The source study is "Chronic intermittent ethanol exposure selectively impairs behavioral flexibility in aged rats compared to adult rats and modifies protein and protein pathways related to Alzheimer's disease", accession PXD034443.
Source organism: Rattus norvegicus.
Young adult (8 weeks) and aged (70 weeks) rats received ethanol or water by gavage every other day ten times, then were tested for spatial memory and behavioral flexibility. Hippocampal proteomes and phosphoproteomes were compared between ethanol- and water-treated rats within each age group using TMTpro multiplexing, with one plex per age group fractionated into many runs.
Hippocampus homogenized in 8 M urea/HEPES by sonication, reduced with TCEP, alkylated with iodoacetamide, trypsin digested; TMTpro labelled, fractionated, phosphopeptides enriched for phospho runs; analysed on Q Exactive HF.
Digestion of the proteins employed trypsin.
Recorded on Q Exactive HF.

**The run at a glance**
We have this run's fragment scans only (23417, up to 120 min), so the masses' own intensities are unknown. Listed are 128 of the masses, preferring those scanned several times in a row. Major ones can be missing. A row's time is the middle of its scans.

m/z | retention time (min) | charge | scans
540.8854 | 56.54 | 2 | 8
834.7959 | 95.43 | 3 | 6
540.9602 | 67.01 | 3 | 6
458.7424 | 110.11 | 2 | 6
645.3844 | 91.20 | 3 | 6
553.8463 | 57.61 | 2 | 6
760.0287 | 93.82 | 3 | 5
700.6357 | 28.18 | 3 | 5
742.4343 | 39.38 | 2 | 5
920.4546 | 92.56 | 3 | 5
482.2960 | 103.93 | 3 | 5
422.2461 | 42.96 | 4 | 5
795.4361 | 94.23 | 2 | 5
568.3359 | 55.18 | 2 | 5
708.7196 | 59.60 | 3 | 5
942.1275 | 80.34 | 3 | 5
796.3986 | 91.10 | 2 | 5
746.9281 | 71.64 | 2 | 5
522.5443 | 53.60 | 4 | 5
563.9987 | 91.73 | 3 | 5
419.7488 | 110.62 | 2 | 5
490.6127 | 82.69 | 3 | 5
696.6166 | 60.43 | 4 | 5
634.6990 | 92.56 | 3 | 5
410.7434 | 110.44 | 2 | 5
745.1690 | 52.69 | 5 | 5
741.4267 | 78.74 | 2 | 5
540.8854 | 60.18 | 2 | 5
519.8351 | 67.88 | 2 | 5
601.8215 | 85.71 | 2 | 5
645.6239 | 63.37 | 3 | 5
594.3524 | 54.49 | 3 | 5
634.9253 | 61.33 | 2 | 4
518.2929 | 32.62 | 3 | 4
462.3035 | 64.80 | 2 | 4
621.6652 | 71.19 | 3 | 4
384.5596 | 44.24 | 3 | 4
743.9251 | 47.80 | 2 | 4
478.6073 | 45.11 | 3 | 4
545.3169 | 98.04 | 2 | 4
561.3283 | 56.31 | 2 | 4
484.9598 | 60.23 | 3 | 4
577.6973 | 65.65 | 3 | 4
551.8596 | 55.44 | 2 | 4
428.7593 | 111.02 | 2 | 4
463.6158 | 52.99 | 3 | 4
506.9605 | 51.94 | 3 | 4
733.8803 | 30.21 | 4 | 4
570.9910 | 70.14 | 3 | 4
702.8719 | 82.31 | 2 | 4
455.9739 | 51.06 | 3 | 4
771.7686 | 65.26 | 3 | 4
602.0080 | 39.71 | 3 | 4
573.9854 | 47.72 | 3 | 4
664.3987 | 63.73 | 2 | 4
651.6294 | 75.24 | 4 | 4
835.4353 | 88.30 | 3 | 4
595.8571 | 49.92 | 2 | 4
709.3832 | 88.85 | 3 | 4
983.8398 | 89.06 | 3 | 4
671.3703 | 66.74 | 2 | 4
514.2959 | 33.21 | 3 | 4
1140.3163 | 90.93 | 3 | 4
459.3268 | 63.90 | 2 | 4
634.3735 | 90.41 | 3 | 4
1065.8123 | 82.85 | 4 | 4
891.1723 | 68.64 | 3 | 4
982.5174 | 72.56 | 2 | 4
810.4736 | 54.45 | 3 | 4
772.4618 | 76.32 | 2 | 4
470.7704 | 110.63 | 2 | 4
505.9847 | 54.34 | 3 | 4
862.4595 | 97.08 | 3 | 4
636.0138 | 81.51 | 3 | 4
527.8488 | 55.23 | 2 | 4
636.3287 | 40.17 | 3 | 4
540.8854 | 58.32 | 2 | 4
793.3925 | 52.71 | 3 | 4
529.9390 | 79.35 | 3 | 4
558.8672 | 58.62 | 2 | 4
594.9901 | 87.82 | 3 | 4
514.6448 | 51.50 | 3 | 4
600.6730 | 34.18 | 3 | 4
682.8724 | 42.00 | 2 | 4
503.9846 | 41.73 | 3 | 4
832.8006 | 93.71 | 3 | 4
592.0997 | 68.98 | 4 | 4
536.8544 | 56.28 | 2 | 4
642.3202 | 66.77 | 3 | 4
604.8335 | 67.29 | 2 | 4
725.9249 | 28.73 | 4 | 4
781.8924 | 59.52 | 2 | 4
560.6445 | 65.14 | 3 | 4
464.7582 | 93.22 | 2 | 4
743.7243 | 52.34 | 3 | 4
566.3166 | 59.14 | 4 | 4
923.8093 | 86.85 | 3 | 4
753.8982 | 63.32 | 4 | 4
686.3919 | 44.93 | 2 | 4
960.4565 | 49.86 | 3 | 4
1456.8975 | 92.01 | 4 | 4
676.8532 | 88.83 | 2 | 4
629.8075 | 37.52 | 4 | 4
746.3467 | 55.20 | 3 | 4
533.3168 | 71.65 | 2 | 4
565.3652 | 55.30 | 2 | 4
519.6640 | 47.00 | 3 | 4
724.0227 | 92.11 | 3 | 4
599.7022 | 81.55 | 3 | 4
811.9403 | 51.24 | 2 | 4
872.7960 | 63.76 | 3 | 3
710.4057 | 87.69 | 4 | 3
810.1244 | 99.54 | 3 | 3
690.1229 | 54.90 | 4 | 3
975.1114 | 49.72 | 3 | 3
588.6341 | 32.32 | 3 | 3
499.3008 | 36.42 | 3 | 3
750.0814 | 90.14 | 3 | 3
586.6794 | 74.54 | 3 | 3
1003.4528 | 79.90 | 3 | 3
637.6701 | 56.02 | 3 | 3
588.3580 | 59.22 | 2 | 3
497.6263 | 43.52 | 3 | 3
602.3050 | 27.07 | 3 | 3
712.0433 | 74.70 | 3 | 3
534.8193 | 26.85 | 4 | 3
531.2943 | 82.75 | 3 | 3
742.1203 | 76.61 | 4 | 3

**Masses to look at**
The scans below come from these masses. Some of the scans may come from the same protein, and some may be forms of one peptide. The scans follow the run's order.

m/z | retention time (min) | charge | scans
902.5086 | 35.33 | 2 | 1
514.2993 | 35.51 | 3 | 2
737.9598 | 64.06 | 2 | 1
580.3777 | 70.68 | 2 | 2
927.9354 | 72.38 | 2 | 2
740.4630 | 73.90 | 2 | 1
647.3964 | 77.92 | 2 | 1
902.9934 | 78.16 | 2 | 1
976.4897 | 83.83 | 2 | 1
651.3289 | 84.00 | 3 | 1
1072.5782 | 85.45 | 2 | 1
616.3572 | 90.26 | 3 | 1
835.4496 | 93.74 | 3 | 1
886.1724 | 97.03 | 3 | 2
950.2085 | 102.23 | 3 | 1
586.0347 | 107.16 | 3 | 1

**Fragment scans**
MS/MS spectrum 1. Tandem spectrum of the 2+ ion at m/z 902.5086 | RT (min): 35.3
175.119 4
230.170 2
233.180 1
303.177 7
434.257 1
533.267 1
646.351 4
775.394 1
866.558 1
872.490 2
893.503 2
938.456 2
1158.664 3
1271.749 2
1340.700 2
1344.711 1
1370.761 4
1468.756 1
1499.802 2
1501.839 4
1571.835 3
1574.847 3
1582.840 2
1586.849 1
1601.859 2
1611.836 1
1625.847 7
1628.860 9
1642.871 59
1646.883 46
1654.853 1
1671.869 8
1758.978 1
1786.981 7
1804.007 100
Marked peaks: 175.119 is y1 +R | 303.177 is y2 +Q | 533.267 is y4 +TE | 646.351 is y5 +I | 775.394 is y6 +E | 938.456 is y7 +Y | 1370.761 is y8 +K(tmtpro) | 434.257 is b1 +(tmtpro)-E | 866.558 is b2 +K(tmtpro) | 1158.664 is b4 +YE | 1271.749 is b5 +I | 1501.839 is b7 +TE | 893.503 is precursor-H2O^2 | 1804.007 is precursor
Suggested sequence: (tmtpro)-EK(tmtpro)YEITEQR
Confidence: very likely
From: Large ribosomal subunit protein eL6 (Rpl6, P21533)

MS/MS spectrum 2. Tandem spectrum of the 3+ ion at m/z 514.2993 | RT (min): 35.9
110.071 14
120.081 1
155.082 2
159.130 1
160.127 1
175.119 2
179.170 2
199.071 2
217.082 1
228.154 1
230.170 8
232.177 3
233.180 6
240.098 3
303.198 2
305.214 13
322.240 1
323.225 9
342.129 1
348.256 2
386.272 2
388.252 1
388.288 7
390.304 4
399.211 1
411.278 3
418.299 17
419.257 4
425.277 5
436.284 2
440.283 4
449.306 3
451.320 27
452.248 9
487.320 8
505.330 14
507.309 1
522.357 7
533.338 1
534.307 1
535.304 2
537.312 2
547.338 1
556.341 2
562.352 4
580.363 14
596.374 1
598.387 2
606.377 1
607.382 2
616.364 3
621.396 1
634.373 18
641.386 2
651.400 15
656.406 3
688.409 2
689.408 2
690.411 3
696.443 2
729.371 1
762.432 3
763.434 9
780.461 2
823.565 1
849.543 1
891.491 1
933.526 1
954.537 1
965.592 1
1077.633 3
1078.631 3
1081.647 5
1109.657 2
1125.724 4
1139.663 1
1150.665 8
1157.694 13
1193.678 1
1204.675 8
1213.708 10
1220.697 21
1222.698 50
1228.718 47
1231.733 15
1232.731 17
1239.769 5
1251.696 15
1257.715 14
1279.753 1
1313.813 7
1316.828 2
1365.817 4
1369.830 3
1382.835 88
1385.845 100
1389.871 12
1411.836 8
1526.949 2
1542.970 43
Marked peaks: 451.320 is y1 +K(tmtpro) | 580.363 is y2 +E | 651.400 is y3 +A | 418.299 is b1 +(tmtpro)-I | 505.330 is b2 +S | 634.373 is b3 +E | 762.432 is b4 +Q | 562.352 is y2-H2O | 487.320 is b2-H2O | 616.364 is b3-H2O | 390.304 is a1 | 606.377 is a3 | 305.214 is cleaved tag
Suggested sequence: (tmtpro)-ISEQQAEK(tmtpro)
Confidence: near certain
From: Mitochondrial adenyl nucleotide antiporter SLC25A25 (Slc25a25, Q8K3P6)

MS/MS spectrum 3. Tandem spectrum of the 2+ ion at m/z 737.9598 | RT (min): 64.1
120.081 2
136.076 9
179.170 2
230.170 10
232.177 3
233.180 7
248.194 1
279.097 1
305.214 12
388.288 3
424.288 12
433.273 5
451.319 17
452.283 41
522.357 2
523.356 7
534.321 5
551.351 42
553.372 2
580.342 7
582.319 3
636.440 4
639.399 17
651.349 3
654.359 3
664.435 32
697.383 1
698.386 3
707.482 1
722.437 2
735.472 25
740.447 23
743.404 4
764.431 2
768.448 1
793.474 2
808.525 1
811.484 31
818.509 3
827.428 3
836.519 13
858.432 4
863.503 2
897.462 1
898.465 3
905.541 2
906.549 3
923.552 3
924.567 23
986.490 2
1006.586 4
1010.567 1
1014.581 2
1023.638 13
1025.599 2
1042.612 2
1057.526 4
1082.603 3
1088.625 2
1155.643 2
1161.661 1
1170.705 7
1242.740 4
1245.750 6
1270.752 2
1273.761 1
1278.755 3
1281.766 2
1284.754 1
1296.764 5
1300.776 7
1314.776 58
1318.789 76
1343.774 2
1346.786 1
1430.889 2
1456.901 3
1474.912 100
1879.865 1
Marked peaks: 451.319 is y1 +K(tmtpro) | 639.399 is y3 +ST | 740.447 is y4 +T | 811.484 is y5 +A | 924.567 is y6 +I | 1023.638 is y7 +V | 452.283 is b1 +(tmtpro)-F | 551.351 is b2 +V | 664.435 is b3 +I | 735.472 is b4 +A | 836.519 is b5 +T | 923.552 is b6 +S | 722.437 is y4-H2O | 793.474 is y5-H2O | 906.549 is y6-H2O | 818.509 is b5-H2O | 905.541 is b6-H2O | 1006.586 is b7-H2O | 424.288 is a1 | 523.356 is a2 | 636.440 is a3 | 707.482 is a4 | 808.525 is a5 | 1474.912 is precursor | 120.081 is immonium F | 305.214 is cleaved tag
Suggested sequence: (tmtpro)-FVIATSTK(tmtpro)
Confidence: near certain
From: Large ribosomal subunit protein eL6 (Rpl6, P21533)

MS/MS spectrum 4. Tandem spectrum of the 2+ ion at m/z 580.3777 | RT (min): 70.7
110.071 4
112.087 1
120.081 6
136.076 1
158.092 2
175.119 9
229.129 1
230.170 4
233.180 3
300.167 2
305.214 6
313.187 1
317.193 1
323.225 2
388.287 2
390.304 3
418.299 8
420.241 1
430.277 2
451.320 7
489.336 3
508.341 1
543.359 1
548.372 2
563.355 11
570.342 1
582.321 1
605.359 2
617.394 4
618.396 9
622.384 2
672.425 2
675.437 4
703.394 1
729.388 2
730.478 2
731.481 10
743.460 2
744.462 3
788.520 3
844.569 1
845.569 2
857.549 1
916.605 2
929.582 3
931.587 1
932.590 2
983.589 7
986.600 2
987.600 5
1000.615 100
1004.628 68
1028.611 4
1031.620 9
Marked peaks: 175.119 is y1 +R | 317.193 is y3 +AA | 430.277 is y4 +L | 543.359 is y5 +I | 418.299 is b1 +(tmtpro)-L | 489.336 is b2 +A | 617.394 is b3 +Q | 730.478 is b4 +I | 158.092 is y1-NH3 | 229.129 is y2-NH3 | 300.167 is y3-NH3 | 390.304 is a1 | 112.087 is immonium R-NH3 | 305.214 is cleaved tag
Suggested sequence: (tmtpro)-LAQILAAR
Confidence: very likely
From: ubiquitinyl hydrolase 1 (Otud6b, A0A1W2Q6D9)

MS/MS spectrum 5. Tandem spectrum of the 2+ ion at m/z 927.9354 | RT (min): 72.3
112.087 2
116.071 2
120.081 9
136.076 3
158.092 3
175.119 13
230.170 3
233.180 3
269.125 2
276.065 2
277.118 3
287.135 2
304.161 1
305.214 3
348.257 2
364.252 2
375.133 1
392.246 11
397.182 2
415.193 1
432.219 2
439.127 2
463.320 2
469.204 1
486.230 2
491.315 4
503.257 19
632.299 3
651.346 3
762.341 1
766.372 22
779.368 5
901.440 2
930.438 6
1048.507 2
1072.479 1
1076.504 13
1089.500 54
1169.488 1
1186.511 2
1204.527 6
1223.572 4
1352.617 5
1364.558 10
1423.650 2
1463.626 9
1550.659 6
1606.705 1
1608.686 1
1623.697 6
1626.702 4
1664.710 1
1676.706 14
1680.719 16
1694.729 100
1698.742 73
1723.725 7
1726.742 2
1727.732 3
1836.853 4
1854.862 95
Marked peaks: 175.119 is y1 +R | 304.161 is y2 +E | 432.219 is y3 +Q | 503.257 is y4 +A | 632.299 is y5 +E | 779.368 is y6 +F | 1089.500 is y8 +YF | 1204.527 is y9 +D | 1364.558 is y10 +C(cam) | 1463.626 is y11 +V | 392.246 is b1 +(tmtpro)-S | 491.315 is b2 +V | 651.346 is b3 +C(cam) | 766.372 is b4 +D | 1076.504 is b6 +YF | 1223.572 is b7 +F | 1352.617 is b8 +E | 1423.650 is b9 +A | 158.092 is y1-NH3 | 287.135 is y2-NH3 | 415.193 is y3-NH3 | 486.230 is y4-NH3 | 762.341 is y6-NH3 | 1072.479 is y8-NH3 | 1186.511 is y9-H2O | 364.252 is a1 | 463.320 is a2 | 1048.507 is a6 | 1854.862 is precursor | 375.133 is int(VC(cam)D) | 439.127 is int(C(cam)DY) | 112.087 is immonium R-NH3 | 120.081 is immonium F | 136.076 is immonium Y | 305.214 is cleaved tag
Suggested sequence: (tmtpro)-SVC(cam)DYFFEAQER
Confidence: near certain
From: AP-3 complex subunit mu-2 (Ap3m2, P53678)

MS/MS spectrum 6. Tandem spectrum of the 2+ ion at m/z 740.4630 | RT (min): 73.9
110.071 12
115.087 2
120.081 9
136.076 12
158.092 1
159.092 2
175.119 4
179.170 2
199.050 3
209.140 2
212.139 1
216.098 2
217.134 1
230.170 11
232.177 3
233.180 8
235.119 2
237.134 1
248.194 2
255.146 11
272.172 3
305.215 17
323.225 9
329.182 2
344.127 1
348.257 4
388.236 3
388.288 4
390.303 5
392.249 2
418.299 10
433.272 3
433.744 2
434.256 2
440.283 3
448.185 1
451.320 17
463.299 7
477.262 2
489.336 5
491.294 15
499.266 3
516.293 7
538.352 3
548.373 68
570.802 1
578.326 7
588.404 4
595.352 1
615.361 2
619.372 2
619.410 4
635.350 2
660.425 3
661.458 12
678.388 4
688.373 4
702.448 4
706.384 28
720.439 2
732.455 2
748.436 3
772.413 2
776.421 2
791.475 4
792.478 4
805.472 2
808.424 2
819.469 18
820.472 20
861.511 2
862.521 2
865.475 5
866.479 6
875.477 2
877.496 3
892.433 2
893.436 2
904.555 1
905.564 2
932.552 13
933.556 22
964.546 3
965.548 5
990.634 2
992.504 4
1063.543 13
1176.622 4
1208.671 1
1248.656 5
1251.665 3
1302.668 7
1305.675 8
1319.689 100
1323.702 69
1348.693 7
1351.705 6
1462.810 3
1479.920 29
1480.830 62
Marked peaks: 451.320 is y1 +K(tmtpro) | 548.373 is y2 +P | 661.458 is y3 +I | 491.294 is b1 +(tmtpro)-W | 578.326 is b2 +S | 706.384 is b3 +Q | 819.469 is b4 +I | 932.552 is b5 +I | 688.373 is b3-H2O | 463.299 is a1 | 678.388 is a3 | 791.475 is a4 | 904.555 is a5 | 1479.920 is precursor | 329.182 is int(SQI) | 159.092 is immonium W | 305.215 is cleaved tag
Suggested sequence: (tmtpro)-WSQIIPK(tmtpro)
Confidence: near certain
From: Muskelin (Mkln1, Q99PV3)

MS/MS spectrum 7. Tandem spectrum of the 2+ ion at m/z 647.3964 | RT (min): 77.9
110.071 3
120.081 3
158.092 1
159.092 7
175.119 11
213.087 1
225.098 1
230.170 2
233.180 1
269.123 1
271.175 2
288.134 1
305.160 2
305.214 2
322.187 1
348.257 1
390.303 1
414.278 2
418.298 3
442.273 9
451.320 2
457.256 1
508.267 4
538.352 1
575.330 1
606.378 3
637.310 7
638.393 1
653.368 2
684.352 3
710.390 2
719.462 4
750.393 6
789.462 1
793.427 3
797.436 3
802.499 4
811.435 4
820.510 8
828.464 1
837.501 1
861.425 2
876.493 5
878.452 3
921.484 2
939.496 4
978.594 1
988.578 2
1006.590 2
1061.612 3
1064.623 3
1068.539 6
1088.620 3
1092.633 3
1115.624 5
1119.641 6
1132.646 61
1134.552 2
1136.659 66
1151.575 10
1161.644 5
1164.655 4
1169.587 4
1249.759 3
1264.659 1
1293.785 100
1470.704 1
Marked peaks: 175.119 is y1 +R | 575.330 is y4 +TWI | 789.462 is y6 +TI | 876.493 is y7 +S | 418.298 is b1 +(tmtpro)-L | 606.378 is b3 +ST | 719.462 is b4 +I | 820.510 is b5 +T | 1006.590 is b6 +W | 158.092 is y1-NH3 | 271.175 is y2-NH3 | 457.256 is y3-NH3 | 802.499 is b5-H2O | 988.578 is b6-H2O | 390.303 is a1 | 978.594 is a6 | 638.393 is precursor-H2O^2 | 1293.785 is precursor | 159.092 is immonium W | 305.214 is cleaved tag
Suggested sequence: (tmtpro)-LSTITWIR
Confidence: very likely
From: Solute carrier family 7, member 14 (Slc7a14, D3ZSU3)

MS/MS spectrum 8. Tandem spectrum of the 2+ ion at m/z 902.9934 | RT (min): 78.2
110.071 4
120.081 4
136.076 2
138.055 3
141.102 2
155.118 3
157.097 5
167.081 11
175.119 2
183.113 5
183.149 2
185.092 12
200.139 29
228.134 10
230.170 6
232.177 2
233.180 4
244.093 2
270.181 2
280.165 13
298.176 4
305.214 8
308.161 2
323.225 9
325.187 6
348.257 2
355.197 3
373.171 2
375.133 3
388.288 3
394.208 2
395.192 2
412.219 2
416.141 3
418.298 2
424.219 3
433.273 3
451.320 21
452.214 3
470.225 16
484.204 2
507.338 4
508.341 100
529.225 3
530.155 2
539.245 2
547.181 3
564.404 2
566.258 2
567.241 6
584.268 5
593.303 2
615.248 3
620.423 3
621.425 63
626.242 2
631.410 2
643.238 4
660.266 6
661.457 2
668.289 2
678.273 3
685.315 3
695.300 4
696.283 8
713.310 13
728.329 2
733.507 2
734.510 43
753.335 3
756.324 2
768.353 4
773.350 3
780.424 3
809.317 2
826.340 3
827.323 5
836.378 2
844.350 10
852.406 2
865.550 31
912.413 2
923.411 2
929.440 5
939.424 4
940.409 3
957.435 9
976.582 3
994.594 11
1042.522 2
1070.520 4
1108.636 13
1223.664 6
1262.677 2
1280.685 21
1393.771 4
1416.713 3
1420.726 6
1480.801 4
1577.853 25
Marked peaks: 451.320 is y1 +K(tmtpro) | 508.341 is y2 +G | 621.425 is y3 +I | 734.510 is y4 +L | 865.550 is y5 +M | 994.594 is y6 +E | 1108.636 is y7 +N | 1223.664 is y8 +D | 1280.685 is y9 +G | 1393.771 is y10 +L | 1480.801 is y11 +S | 1577.853 is y12 +P | 228.134 is b2 +NL | 325.187 is b3 +P | 412.219 is b4 +S | 976.582 is y6-H2O | 1262.677 is y9-H2O | 780.424 is y12-H2O^2 | 308.161 is b3-NH3 | 394.208 is b4-H2O | 395.192 is b4-NH3 | 923.411 is b9-NH3 | 200.139 is a2 | 157.097 is int(PS-CO) | 167.081 is int(PS-H2O) | 185.092 is int(PS) | 244.093 is int(NE) | 280.165 is int(LPS-H2O) | 298.176 is int(LPS) | 355.197 is int(PSLG) | 373.171 is int(SLGD) | 375.133 is int(NEM) | 416.141 is int(GDNE) | 470.225 is int(PSLGD) | 584.268 is int(PSLGDN) | 305.214 is cleaved tag
Suggested sequence: NLPSLGDNEMLIGK(tmtpro)
Confidence: near certain
From: Solute carrier family 7, member 14 (Slc7a14, D3ZSU3)

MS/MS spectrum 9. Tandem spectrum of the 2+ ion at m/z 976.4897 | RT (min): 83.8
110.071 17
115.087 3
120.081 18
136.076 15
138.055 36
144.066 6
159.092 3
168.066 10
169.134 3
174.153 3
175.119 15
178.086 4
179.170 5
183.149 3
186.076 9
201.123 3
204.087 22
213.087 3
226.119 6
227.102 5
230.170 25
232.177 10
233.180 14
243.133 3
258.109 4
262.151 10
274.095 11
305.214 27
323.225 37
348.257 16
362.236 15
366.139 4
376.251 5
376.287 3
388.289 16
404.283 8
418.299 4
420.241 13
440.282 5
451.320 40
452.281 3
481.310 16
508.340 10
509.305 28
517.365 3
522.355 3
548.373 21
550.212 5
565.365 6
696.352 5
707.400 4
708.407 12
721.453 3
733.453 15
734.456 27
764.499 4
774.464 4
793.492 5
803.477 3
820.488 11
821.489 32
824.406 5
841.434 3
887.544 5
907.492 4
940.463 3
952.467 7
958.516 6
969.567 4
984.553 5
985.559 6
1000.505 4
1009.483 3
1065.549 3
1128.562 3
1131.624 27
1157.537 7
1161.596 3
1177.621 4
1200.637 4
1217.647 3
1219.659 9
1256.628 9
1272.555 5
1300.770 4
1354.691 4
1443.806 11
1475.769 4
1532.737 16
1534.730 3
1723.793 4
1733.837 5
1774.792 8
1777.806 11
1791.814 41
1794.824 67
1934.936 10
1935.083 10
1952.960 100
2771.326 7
Marked peaks: 175.119 is y1 +R | 262.151 is y2 +S | 1000.505 is y8 | 1128.562 is y9 +Q | 1256.628 is y10 +Q | 1532.737 is y12 +FE | 420.241 is b1 +(tmtpro)-D | 696.352 is b3 +FE | 824.406 is b4 +Q | 952.467 is b5 +Q | 1065.549 is b6 +L | 120.081 is immonium F | 136.076 is immonium Y | 305.214 is cleaved tag
Suggested sequence: (tmtpro)-DFEQQLSFYVESR
Confidence: very likely
From: VPS35 endosomal protein-sorting factor-like (Vps35l, Q5XI83)
Likely interfering peptide: (tmtpro)-GFPTIYFSPANK(tmtpro), charge 2, m/z 975.55; its peaks: 451.320 is y1 | 509.305 is b2 | 565.365 is y2 | 707.400 is b4 | 733.453 is y4 | 820.488 is b5 | 1217.647 is b8

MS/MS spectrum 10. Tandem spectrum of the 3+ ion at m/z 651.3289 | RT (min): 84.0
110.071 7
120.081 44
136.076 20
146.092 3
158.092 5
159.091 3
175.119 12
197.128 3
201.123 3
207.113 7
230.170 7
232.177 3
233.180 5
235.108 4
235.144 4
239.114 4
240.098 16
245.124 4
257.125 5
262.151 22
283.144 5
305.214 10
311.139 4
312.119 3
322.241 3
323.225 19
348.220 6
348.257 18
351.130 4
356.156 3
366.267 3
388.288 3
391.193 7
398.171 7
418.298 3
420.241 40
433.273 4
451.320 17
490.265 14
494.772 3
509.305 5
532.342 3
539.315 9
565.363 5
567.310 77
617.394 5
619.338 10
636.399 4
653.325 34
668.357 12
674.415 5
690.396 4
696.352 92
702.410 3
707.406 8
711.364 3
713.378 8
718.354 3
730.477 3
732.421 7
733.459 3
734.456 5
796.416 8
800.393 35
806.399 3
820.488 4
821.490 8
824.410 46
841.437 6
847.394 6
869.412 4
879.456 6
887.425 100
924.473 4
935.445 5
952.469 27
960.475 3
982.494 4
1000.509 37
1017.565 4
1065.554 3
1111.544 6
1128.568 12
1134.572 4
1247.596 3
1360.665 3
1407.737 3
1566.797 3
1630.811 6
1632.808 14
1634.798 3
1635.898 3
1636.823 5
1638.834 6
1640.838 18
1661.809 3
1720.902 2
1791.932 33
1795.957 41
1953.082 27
The same neutral mass as scan 9, at another charge and at about the same time. The peaks in common include scan 9's b3, b4, b5, b6, y1, y2, y8 and y9.
Marked peaks: 175.119 is y1 +R | 262.151 is y2 +S | 391.193 is y3 +E | 490.265 is y4 +V | 653.325 is y5 +Y | 800.393 is y6 +F | 887.425 is y7 +S | 1000.509 is y8 +L | 1128.568 is y9 +Q | 420.241 is b1 +(tmtpro)-D | 567.310 is b2 +F | 696.352 is b3 +E | 824.410 is b4 +Q | 952.469 is b5 +Q | 1065.554 is b6 +L | 158.092 is y1-NH3 | 245.124 is y2-NH3 | 869.412 is y7-H2O | 982.494 is y8-H2O | 1111.544 is y9-NH3 | 806.399 is b4-H2O | 935.445 is b5-NH3 | 1134.572 is b7-H2O | 539.315 is a2 | 668.357 is a3 | 796.416 is a4 | 924.473 is a5 | 201.123 is int(LS) | 207.113 is int(SF-CO) | 235.108 is int(SF) | 257.125 is int(QQ) | 283.144 is int(FY-CO) | 311.139 is int(FY) | 398.171 is int(SFY) | 120.081 is immonium F | 136.076 is immonium Y | 305.214 is cleaved tag
Suggested sequence: (tmtpro)-DFEQQLSFYVESR
Confidence: near certain
From: VPS35 endosomal protein-sorting factor-like (Vps35l, Q5XI83)

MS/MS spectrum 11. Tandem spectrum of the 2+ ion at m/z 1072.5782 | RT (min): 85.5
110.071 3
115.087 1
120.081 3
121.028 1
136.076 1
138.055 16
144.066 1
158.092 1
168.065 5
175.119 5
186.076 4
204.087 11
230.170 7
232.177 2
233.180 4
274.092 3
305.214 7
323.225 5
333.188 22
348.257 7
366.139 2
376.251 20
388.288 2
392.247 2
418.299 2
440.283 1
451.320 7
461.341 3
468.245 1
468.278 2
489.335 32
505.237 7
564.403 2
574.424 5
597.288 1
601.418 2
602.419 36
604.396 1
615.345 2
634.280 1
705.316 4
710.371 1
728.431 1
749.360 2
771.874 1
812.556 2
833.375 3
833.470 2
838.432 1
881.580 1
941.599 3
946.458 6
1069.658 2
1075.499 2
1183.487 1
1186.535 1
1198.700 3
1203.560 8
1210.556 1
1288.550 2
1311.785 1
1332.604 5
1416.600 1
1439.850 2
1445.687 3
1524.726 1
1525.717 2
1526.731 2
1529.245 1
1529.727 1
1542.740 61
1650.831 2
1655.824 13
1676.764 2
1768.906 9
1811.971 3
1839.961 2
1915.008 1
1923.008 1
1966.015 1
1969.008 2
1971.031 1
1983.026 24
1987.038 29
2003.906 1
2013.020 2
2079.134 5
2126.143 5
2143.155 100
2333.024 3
Marked peaks: 175.119 is y1 +R | 333.188 is y3 +GT | 505.237 is y5 +GD | 634.280 is y6 +E | 705.316 is y7 +A | 833.375 is y8 +Q | 946.458 is y9 +L | 1075.499 is y10 +E | 1203.560 is y11 +Q | 1332.604 is y12 +E | 1445.687 is y13 +L | 1542.740 is y14 +P | 771.874 is y14^2 | 1655.824 is y15 +L | 1768.906 is y16 +L | 376.251 is b1 +(tmtpro)-A | 489.335 is b2 +L | 602.419 is b3 +L | 812.556 is b5 +PL | 941.599 is b6 +E | 1069.658 is b7 +Q | 1198.700 is b8 +E | 1311.785 is b9 +L | 1439.850 is b10 +Q | 1811.971 is b14 | 158.092 is y1-NH3 | 1186.535 is y11-NH3 | 1524.726 is y14-H2O | 1525.717 is y14-NH3 | 348.257 is a1 | 461.341 is a2 | 574.424 is a3 | 468.245 is int(PLEQ) | 597.288 is int(PLEQE) | 710.371 is int(PLEQEL) | 305.214 is cleaved tag | 1526.731 is y14-NH3+i
Suggested sequence: (tmtpro)-ALLPLEQELQAEGDGTR
Confidence: near certain
From: Peroxisome biogenesis factor 10 (Pex10, D3ZC81)

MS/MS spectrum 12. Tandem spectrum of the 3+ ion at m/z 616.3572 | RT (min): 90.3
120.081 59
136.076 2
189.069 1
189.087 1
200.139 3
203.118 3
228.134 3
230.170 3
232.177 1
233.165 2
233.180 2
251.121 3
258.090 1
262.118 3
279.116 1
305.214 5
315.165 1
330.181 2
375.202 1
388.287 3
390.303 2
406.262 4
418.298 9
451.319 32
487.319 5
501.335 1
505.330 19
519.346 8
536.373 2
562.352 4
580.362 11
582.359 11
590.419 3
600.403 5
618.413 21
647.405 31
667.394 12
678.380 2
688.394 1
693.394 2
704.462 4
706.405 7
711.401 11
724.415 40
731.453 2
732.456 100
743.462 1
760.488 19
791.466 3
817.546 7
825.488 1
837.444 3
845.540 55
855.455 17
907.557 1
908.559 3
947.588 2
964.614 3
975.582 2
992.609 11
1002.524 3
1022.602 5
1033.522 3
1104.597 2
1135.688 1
Marked peaks: 451.319 is y1 +K(tmtpro) | 580.362 is y2 +E | 667.394 is y3 +S | 724.415 is y4 +G | 855.455 is y5 +M | 1002.524 is y6 +F | 418.298 is b1 +(tmtpro)-L | 505.330 is b2 +S | 618.413 is b3 +I | 732.456 is b4 +N | 845.540 is b5 +L | 992.609 is b6 +F | 562.352 is y2-H2O | 706.405 is y4-H2O | 837.444 is y5-H2O | 487.319 is b2-H2O | 600.403 is b3-H2O | 975.582 is b6-NH3 | 390.303 is a1 | 590.419 is a3 | 704.462 is a4 | 817.546 is a5 | 964.614 is a6 | 189.069 is int(MG) | 200.139 is int(IN-CO) | 228.134 is int(IN) | 251.121 is int(FM-CO) | 279.116 is int(FM) | 315.165 is int(SIN) | 375.202 is int(NLF) | 120.081 is immonium F | 305.214 is cleaved tag
Suggested sequence: (tmtpro)-LSINLFMGSEK(tmtpro)
Confidence: near certain
From: VPS35 endosomal protein-sorting factor-like (Vps35l, Q5XI83)

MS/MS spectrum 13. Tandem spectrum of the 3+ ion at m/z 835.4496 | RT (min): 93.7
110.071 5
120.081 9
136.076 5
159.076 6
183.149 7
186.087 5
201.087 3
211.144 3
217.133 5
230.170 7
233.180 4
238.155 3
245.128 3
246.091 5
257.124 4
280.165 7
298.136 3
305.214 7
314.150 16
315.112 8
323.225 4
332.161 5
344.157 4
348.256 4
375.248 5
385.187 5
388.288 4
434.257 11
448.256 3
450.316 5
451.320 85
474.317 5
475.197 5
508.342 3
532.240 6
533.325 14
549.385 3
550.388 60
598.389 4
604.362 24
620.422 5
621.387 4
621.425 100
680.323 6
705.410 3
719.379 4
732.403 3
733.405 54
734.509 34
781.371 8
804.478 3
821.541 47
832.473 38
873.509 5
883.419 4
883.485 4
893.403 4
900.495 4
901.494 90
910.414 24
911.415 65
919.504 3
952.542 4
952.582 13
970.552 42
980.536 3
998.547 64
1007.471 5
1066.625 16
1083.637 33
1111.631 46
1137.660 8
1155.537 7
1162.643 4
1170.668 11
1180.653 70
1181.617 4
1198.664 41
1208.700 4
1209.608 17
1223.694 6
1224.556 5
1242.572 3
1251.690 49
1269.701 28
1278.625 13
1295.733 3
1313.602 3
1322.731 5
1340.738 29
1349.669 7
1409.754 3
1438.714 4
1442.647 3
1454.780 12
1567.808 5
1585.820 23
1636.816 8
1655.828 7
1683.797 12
Marked peaks: 451.320 is y1 +K(tmtpro) | 550.388 is y2 +V | 621.425 is y3 +A | 734.509 is y4 +I | 821.541 is y5 +S | 952.582 is y6 +M | 1066.625 is y7 +N | 1137.660 is y8 +A | 1208.700 is y9 +A | 1295.733 is y10 +S | 434.257 is b1 +(tmtpro)-E | 533.325 is b2 +V | 604.362 is b3 +A | 733.405 is b4 +E | 832.473 is b5 +V | 1209.608 is b8 +S(ph)PL | 1438.714 is b11 +SAA | 1683.797 is b13 +NM | 1655.828 is y13-NH3 | 901.494 is b6-H3PO4 | 998.547 is b7-H3PO4 | 1111.631 is b8-H3PO4 | 1198.664 is b9-H3PO4 | 1278.625 is b9-H2O | 1269.701 is b10-H3PO4 | 1349.669 is b10-H2O | 1340.738 is b11-H3PO4 | 1454.780 is b12-H3PO4 | 1585.820 is b13-H3PO4 | 705.410 is a4 | 804.478 is a5 | 1181.617 is a8 | 159.076 is int(SA) | 183.149 is int(PL-CO) | 186.087 is int(AN) | 201.087 is int(AE) | 211.144 is int(PL) | 246.091 is int(NM) | 257.124 is int(AAN) | 314.150 is int(MSI-H2O) | 332.161 is int(MSI) | 344.157 is int(SAAN) | 305.214 is cleaved tag
Suggested sequence: (tmtpro)-EVAEVS(ph)PLSAANMSIAVK(tmtpro)
Confidence: very likely
From: Voltage-dependent P/Q-type calcium channel subunit alpha-1A (Cacna1a, P54282)

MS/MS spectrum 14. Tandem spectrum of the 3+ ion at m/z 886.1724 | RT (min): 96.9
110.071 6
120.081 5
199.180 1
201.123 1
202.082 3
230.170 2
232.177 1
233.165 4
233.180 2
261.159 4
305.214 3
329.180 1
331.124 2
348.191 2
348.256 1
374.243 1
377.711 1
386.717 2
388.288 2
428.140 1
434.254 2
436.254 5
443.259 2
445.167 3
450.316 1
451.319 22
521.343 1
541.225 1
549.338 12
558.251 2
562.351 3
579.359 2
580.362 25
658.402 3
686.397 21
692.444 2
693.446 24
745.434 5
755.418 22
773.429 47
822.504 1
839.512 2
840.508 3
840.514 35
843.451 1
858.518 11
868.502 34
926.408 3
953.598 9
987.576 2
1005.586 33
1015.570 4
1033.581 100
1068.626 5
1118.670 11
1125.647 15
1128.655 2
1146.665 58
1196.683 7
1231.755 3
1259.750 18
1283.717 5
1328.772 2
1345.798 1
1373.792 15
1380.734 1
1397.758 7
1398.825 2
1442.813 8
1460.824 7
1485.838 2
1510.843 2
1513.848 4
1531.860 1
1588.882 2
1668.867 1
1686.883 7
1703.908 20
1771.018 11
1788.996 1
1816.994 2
Marked peaks: 451.319 is y1 +K(tmtpro) | 580.362 is y2 +E | 693.446 is y3 +L | 840.514 is y4 +F | 953.598 is y5 +I | 1068.626 is y6 +D | 1125.647 is y7 +G | 1196.683 is y8 +A | 1283.717 is y9 +S | 1397.758 is y10 +N | 1510.843 is y11 +I | 436.254 is b1 +(tmtpro)-M | 549.338 is b2 +I | 686.397 is b3 +H | 773.429 is b4 +S | 1033.581 is b6 +LF | 1146.665 is b7 +L | 1259.750 is b8 +I | 1373.792 is b9 +N | 1460.824 is b10 +S | 1531.860 is b11 +A | 1588.882 is b12 +G | 1703.908 is b13 +D | 1816.994 is b14 +I | 562.351 is y2-H2O | 822.504 is y4-H2O | 1380.734 is y10-NH3 | 755.418 is b4-H2O | 868.502 is b5-H2O | 1015.570 is b6-H2O | 1128.655 is b7-H2O | 1442.813 is b10-H2O | 1513.848 is b11-H2O | 1686.883 is b13-NH3 | 843.451 is b13-H2O^2 | 521.343 is a2 | 658.402 is a3 | 745.434 is a4 | 1005.586 is a6 | 1118.670 is a7 | 1231.755 is a8 | 1345.798 is a9 | 1788.996 is a14 | 201.123 is int(SL) | 202.082 is int(NS) | 233.165 is int(LF-CO) | 261.159 is int(LF) | 331.124 is int(SAGD) | 348.191 is int(SLF) | 374.243 is int(LFL) | 110.071 is immonium H | 120.081 is immonium F | 305.214 is cleaved tag
Suggested sequence: (tmtpro)-MIHSLFLINSAGDIFLEK(tmtpro)
Confidence: near certain
From: AP-3 complex subunit mu-2 (Ap3m2, P53678)

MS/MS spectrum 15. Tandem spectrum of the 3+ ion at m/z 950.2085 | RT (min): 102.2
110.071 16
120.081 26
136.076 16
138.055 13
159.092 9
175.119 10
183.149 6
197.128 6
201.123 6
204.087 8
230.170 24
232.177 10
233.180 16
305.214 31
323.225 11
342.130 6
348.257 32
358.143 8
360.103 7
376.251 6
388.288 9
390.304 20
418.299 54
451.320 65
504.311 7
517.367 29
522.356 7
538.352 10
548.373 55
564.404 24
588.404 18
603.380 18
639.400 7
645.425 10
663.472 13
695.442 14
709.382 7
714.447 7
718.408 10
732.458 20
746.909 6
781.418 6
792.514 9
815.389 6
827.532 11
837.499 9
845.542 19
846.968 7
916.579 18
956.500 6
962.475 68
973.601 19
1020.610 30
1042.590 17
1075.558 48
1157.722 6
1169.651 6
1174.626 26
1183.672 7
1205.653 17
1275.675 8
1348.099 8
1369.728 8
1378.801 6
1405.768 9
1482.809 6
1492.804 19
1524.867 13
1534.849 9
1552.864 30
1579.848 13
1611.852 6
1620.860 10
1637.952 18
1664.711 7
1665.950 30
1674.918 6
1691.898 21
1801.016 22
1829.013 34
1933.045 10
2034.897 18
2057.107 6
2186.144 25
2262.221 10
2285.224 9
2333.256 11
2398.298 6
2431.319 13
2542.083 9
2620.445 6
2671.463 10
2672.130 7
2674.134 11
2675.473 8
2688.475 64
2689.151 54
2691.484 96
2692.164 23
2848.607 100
Marked peaks: none made
Suggested sequence: unassigned

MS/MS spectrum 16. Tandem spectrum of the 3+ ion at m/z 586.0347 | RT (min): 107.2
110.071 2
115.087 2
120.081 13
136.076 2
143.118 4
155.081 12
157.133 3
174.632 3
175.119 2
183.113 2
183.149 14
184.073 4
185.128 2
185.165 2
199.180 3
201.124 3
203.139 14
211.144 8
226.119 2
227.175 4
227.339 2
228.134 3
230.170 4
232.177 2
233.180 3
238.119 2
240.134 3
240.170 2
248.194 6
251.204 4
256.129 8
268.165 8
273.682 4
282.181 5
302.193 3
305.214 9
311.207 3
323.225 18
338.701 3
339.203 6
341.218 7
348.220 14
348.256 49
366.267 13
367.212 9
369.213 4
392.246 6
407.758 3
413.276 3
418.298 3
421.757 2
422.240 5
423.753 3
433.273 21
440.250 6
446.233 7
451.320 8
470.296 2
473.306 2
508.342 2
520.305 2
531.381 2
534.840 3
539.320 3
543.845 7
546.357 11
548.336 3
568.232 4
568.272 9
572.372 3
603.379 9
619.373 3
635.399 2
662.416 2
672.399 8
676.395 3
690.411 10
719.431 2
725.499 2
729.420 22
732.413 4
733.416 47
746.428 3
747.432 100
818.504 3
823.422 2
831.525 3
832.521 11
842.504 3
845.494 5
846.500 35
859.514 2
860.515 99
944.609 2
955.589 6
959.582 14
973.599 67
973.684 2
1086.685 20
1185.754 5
Marked peaks: 203.139 is y2 +AL | 413.276 is y4 +PL | 470.296 is y5 +G | 433.273 is b1 +(tmtpro)-Q | 546.357 is b2 +L | 603.379 is b3 +G | 690.411 is b4 +S | 747.432 is b5 +G | 860.515 is b6 +L | 973.599 is b7 +L | 1086.685 is b8 +L | 1185.754 is b9 +V | 185.128 is y2-H2O | 672.399 is b4-H2O | 729.420 is b5-H2O | 842.504 is b6-H2O | 955.589 is b7-H2O | 662.416 is a4 | 832.521 is a6 | 155.081 is int(GP) | 183.113 is int(VT-H2O) | 183.149 is int(PL-CO) | 199.180 is int(LL-CO) | 201.124 is int(VT) | 211.144 is int(PL) | 227.175 is int(LL) | 238.119 is int(TGP-H2O) | 256.129 is int(TGP) | 268.165 is int(GPL) | 282.181 is int(PLA) | 339.203 is int(GPLA) | 369.213 is int(TGPL) | 305.214 is cleaved tag
Suggested sequence: (tmtpro)-QLGSGLLLVTGPLAL
Confidence: near certain
From: Large ribosomal subunit protein eL6 (Rpl6, P21533)

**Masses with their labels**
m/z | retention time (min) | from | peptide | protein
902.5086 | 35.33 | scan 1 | (tmtpro)-EK(tmtpro)YEITEQR | Rpl6
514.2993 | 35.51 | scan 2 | (tmtpro)-ISEQQAEK(tmtpro) | Slc25a25
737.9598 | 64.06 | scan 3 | (tmtpro)-FVIATSTK(tmtpro) | Rpl6
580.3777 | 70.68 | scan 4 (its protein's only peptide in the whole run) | (tmtpro)-LAQILAAR | Otud6b (rests on one peptide)
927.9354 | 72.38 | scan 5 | (tmtpro)-SVC(cam)DYFFEAQER | Ap3m2
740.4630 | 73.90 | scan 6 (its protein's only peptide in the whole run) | (tmtpro)-WSQIIPK(tmtpro) | Mkln1 (rests on one peptide)
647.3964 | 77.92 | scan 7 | (tmtpro)-LSTITWIR | Slc7a14
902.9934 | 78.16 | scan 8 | NLPSLGDNEMLIGK(tmtpro) | Slc7a14
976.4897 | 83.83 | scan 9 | (tmtpro)-DFEQQLSFYVESR | Vps35l
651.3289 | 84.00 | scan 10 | (tmtpro)-DFEQQLSFYVESR | Vps35l
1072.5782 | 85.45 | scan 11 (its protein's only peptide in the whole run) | (tmtpro)-ALLPLEQELQAEGDGTR | Pex10 (rests on one peptide)
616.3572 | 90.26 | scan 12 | (tmtpro)-LSINLFMGSEK(tmtpro) | Vps35l
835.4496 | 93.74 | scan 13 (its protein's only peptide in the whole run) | (tmtpro)-EVAEVS(ph)PLSAANMSIAVK(tmtpro) | Cacna1a (rests on one peptide)
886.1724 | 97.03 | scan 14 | (tmtpro)-MIHSLFLINSAGDIFLEK(tmtpro) | Ap3m2
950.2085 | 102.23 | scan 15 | unknown | -
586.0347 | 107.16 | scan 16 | (tmtpro)-QLGSGLLLVTGPLAL | Rpl6

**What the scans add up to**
- Scans 1, 3 and 16: 3 peptides of Large ribosomal subunit protein eL6 (Rpl6, P21533). These scans cover residues 177-191, 203-210 and 248-256 of its 298 residues.
- Scans 5 and 14: 2 peptides of AP-3 complex subunit mu-2 (Ap3m2, P53678). These scans cover residues 1-18 and 27-38 of its 418 residues.
- Scans 7 and 8: 2 peptides of Solute carrier family 7, member 14 (Slc7a14, D3ZSU3). These scans cover residues 485-498 and 650-657 of its 771 residues.
- Scans 9, 10 and 12: 2 peptides of VPS35 endosomal protein-sorting factor-like (Vps35l, Q5XI83). These scans cover residues 134-144 and 622-634 of its 936 residues.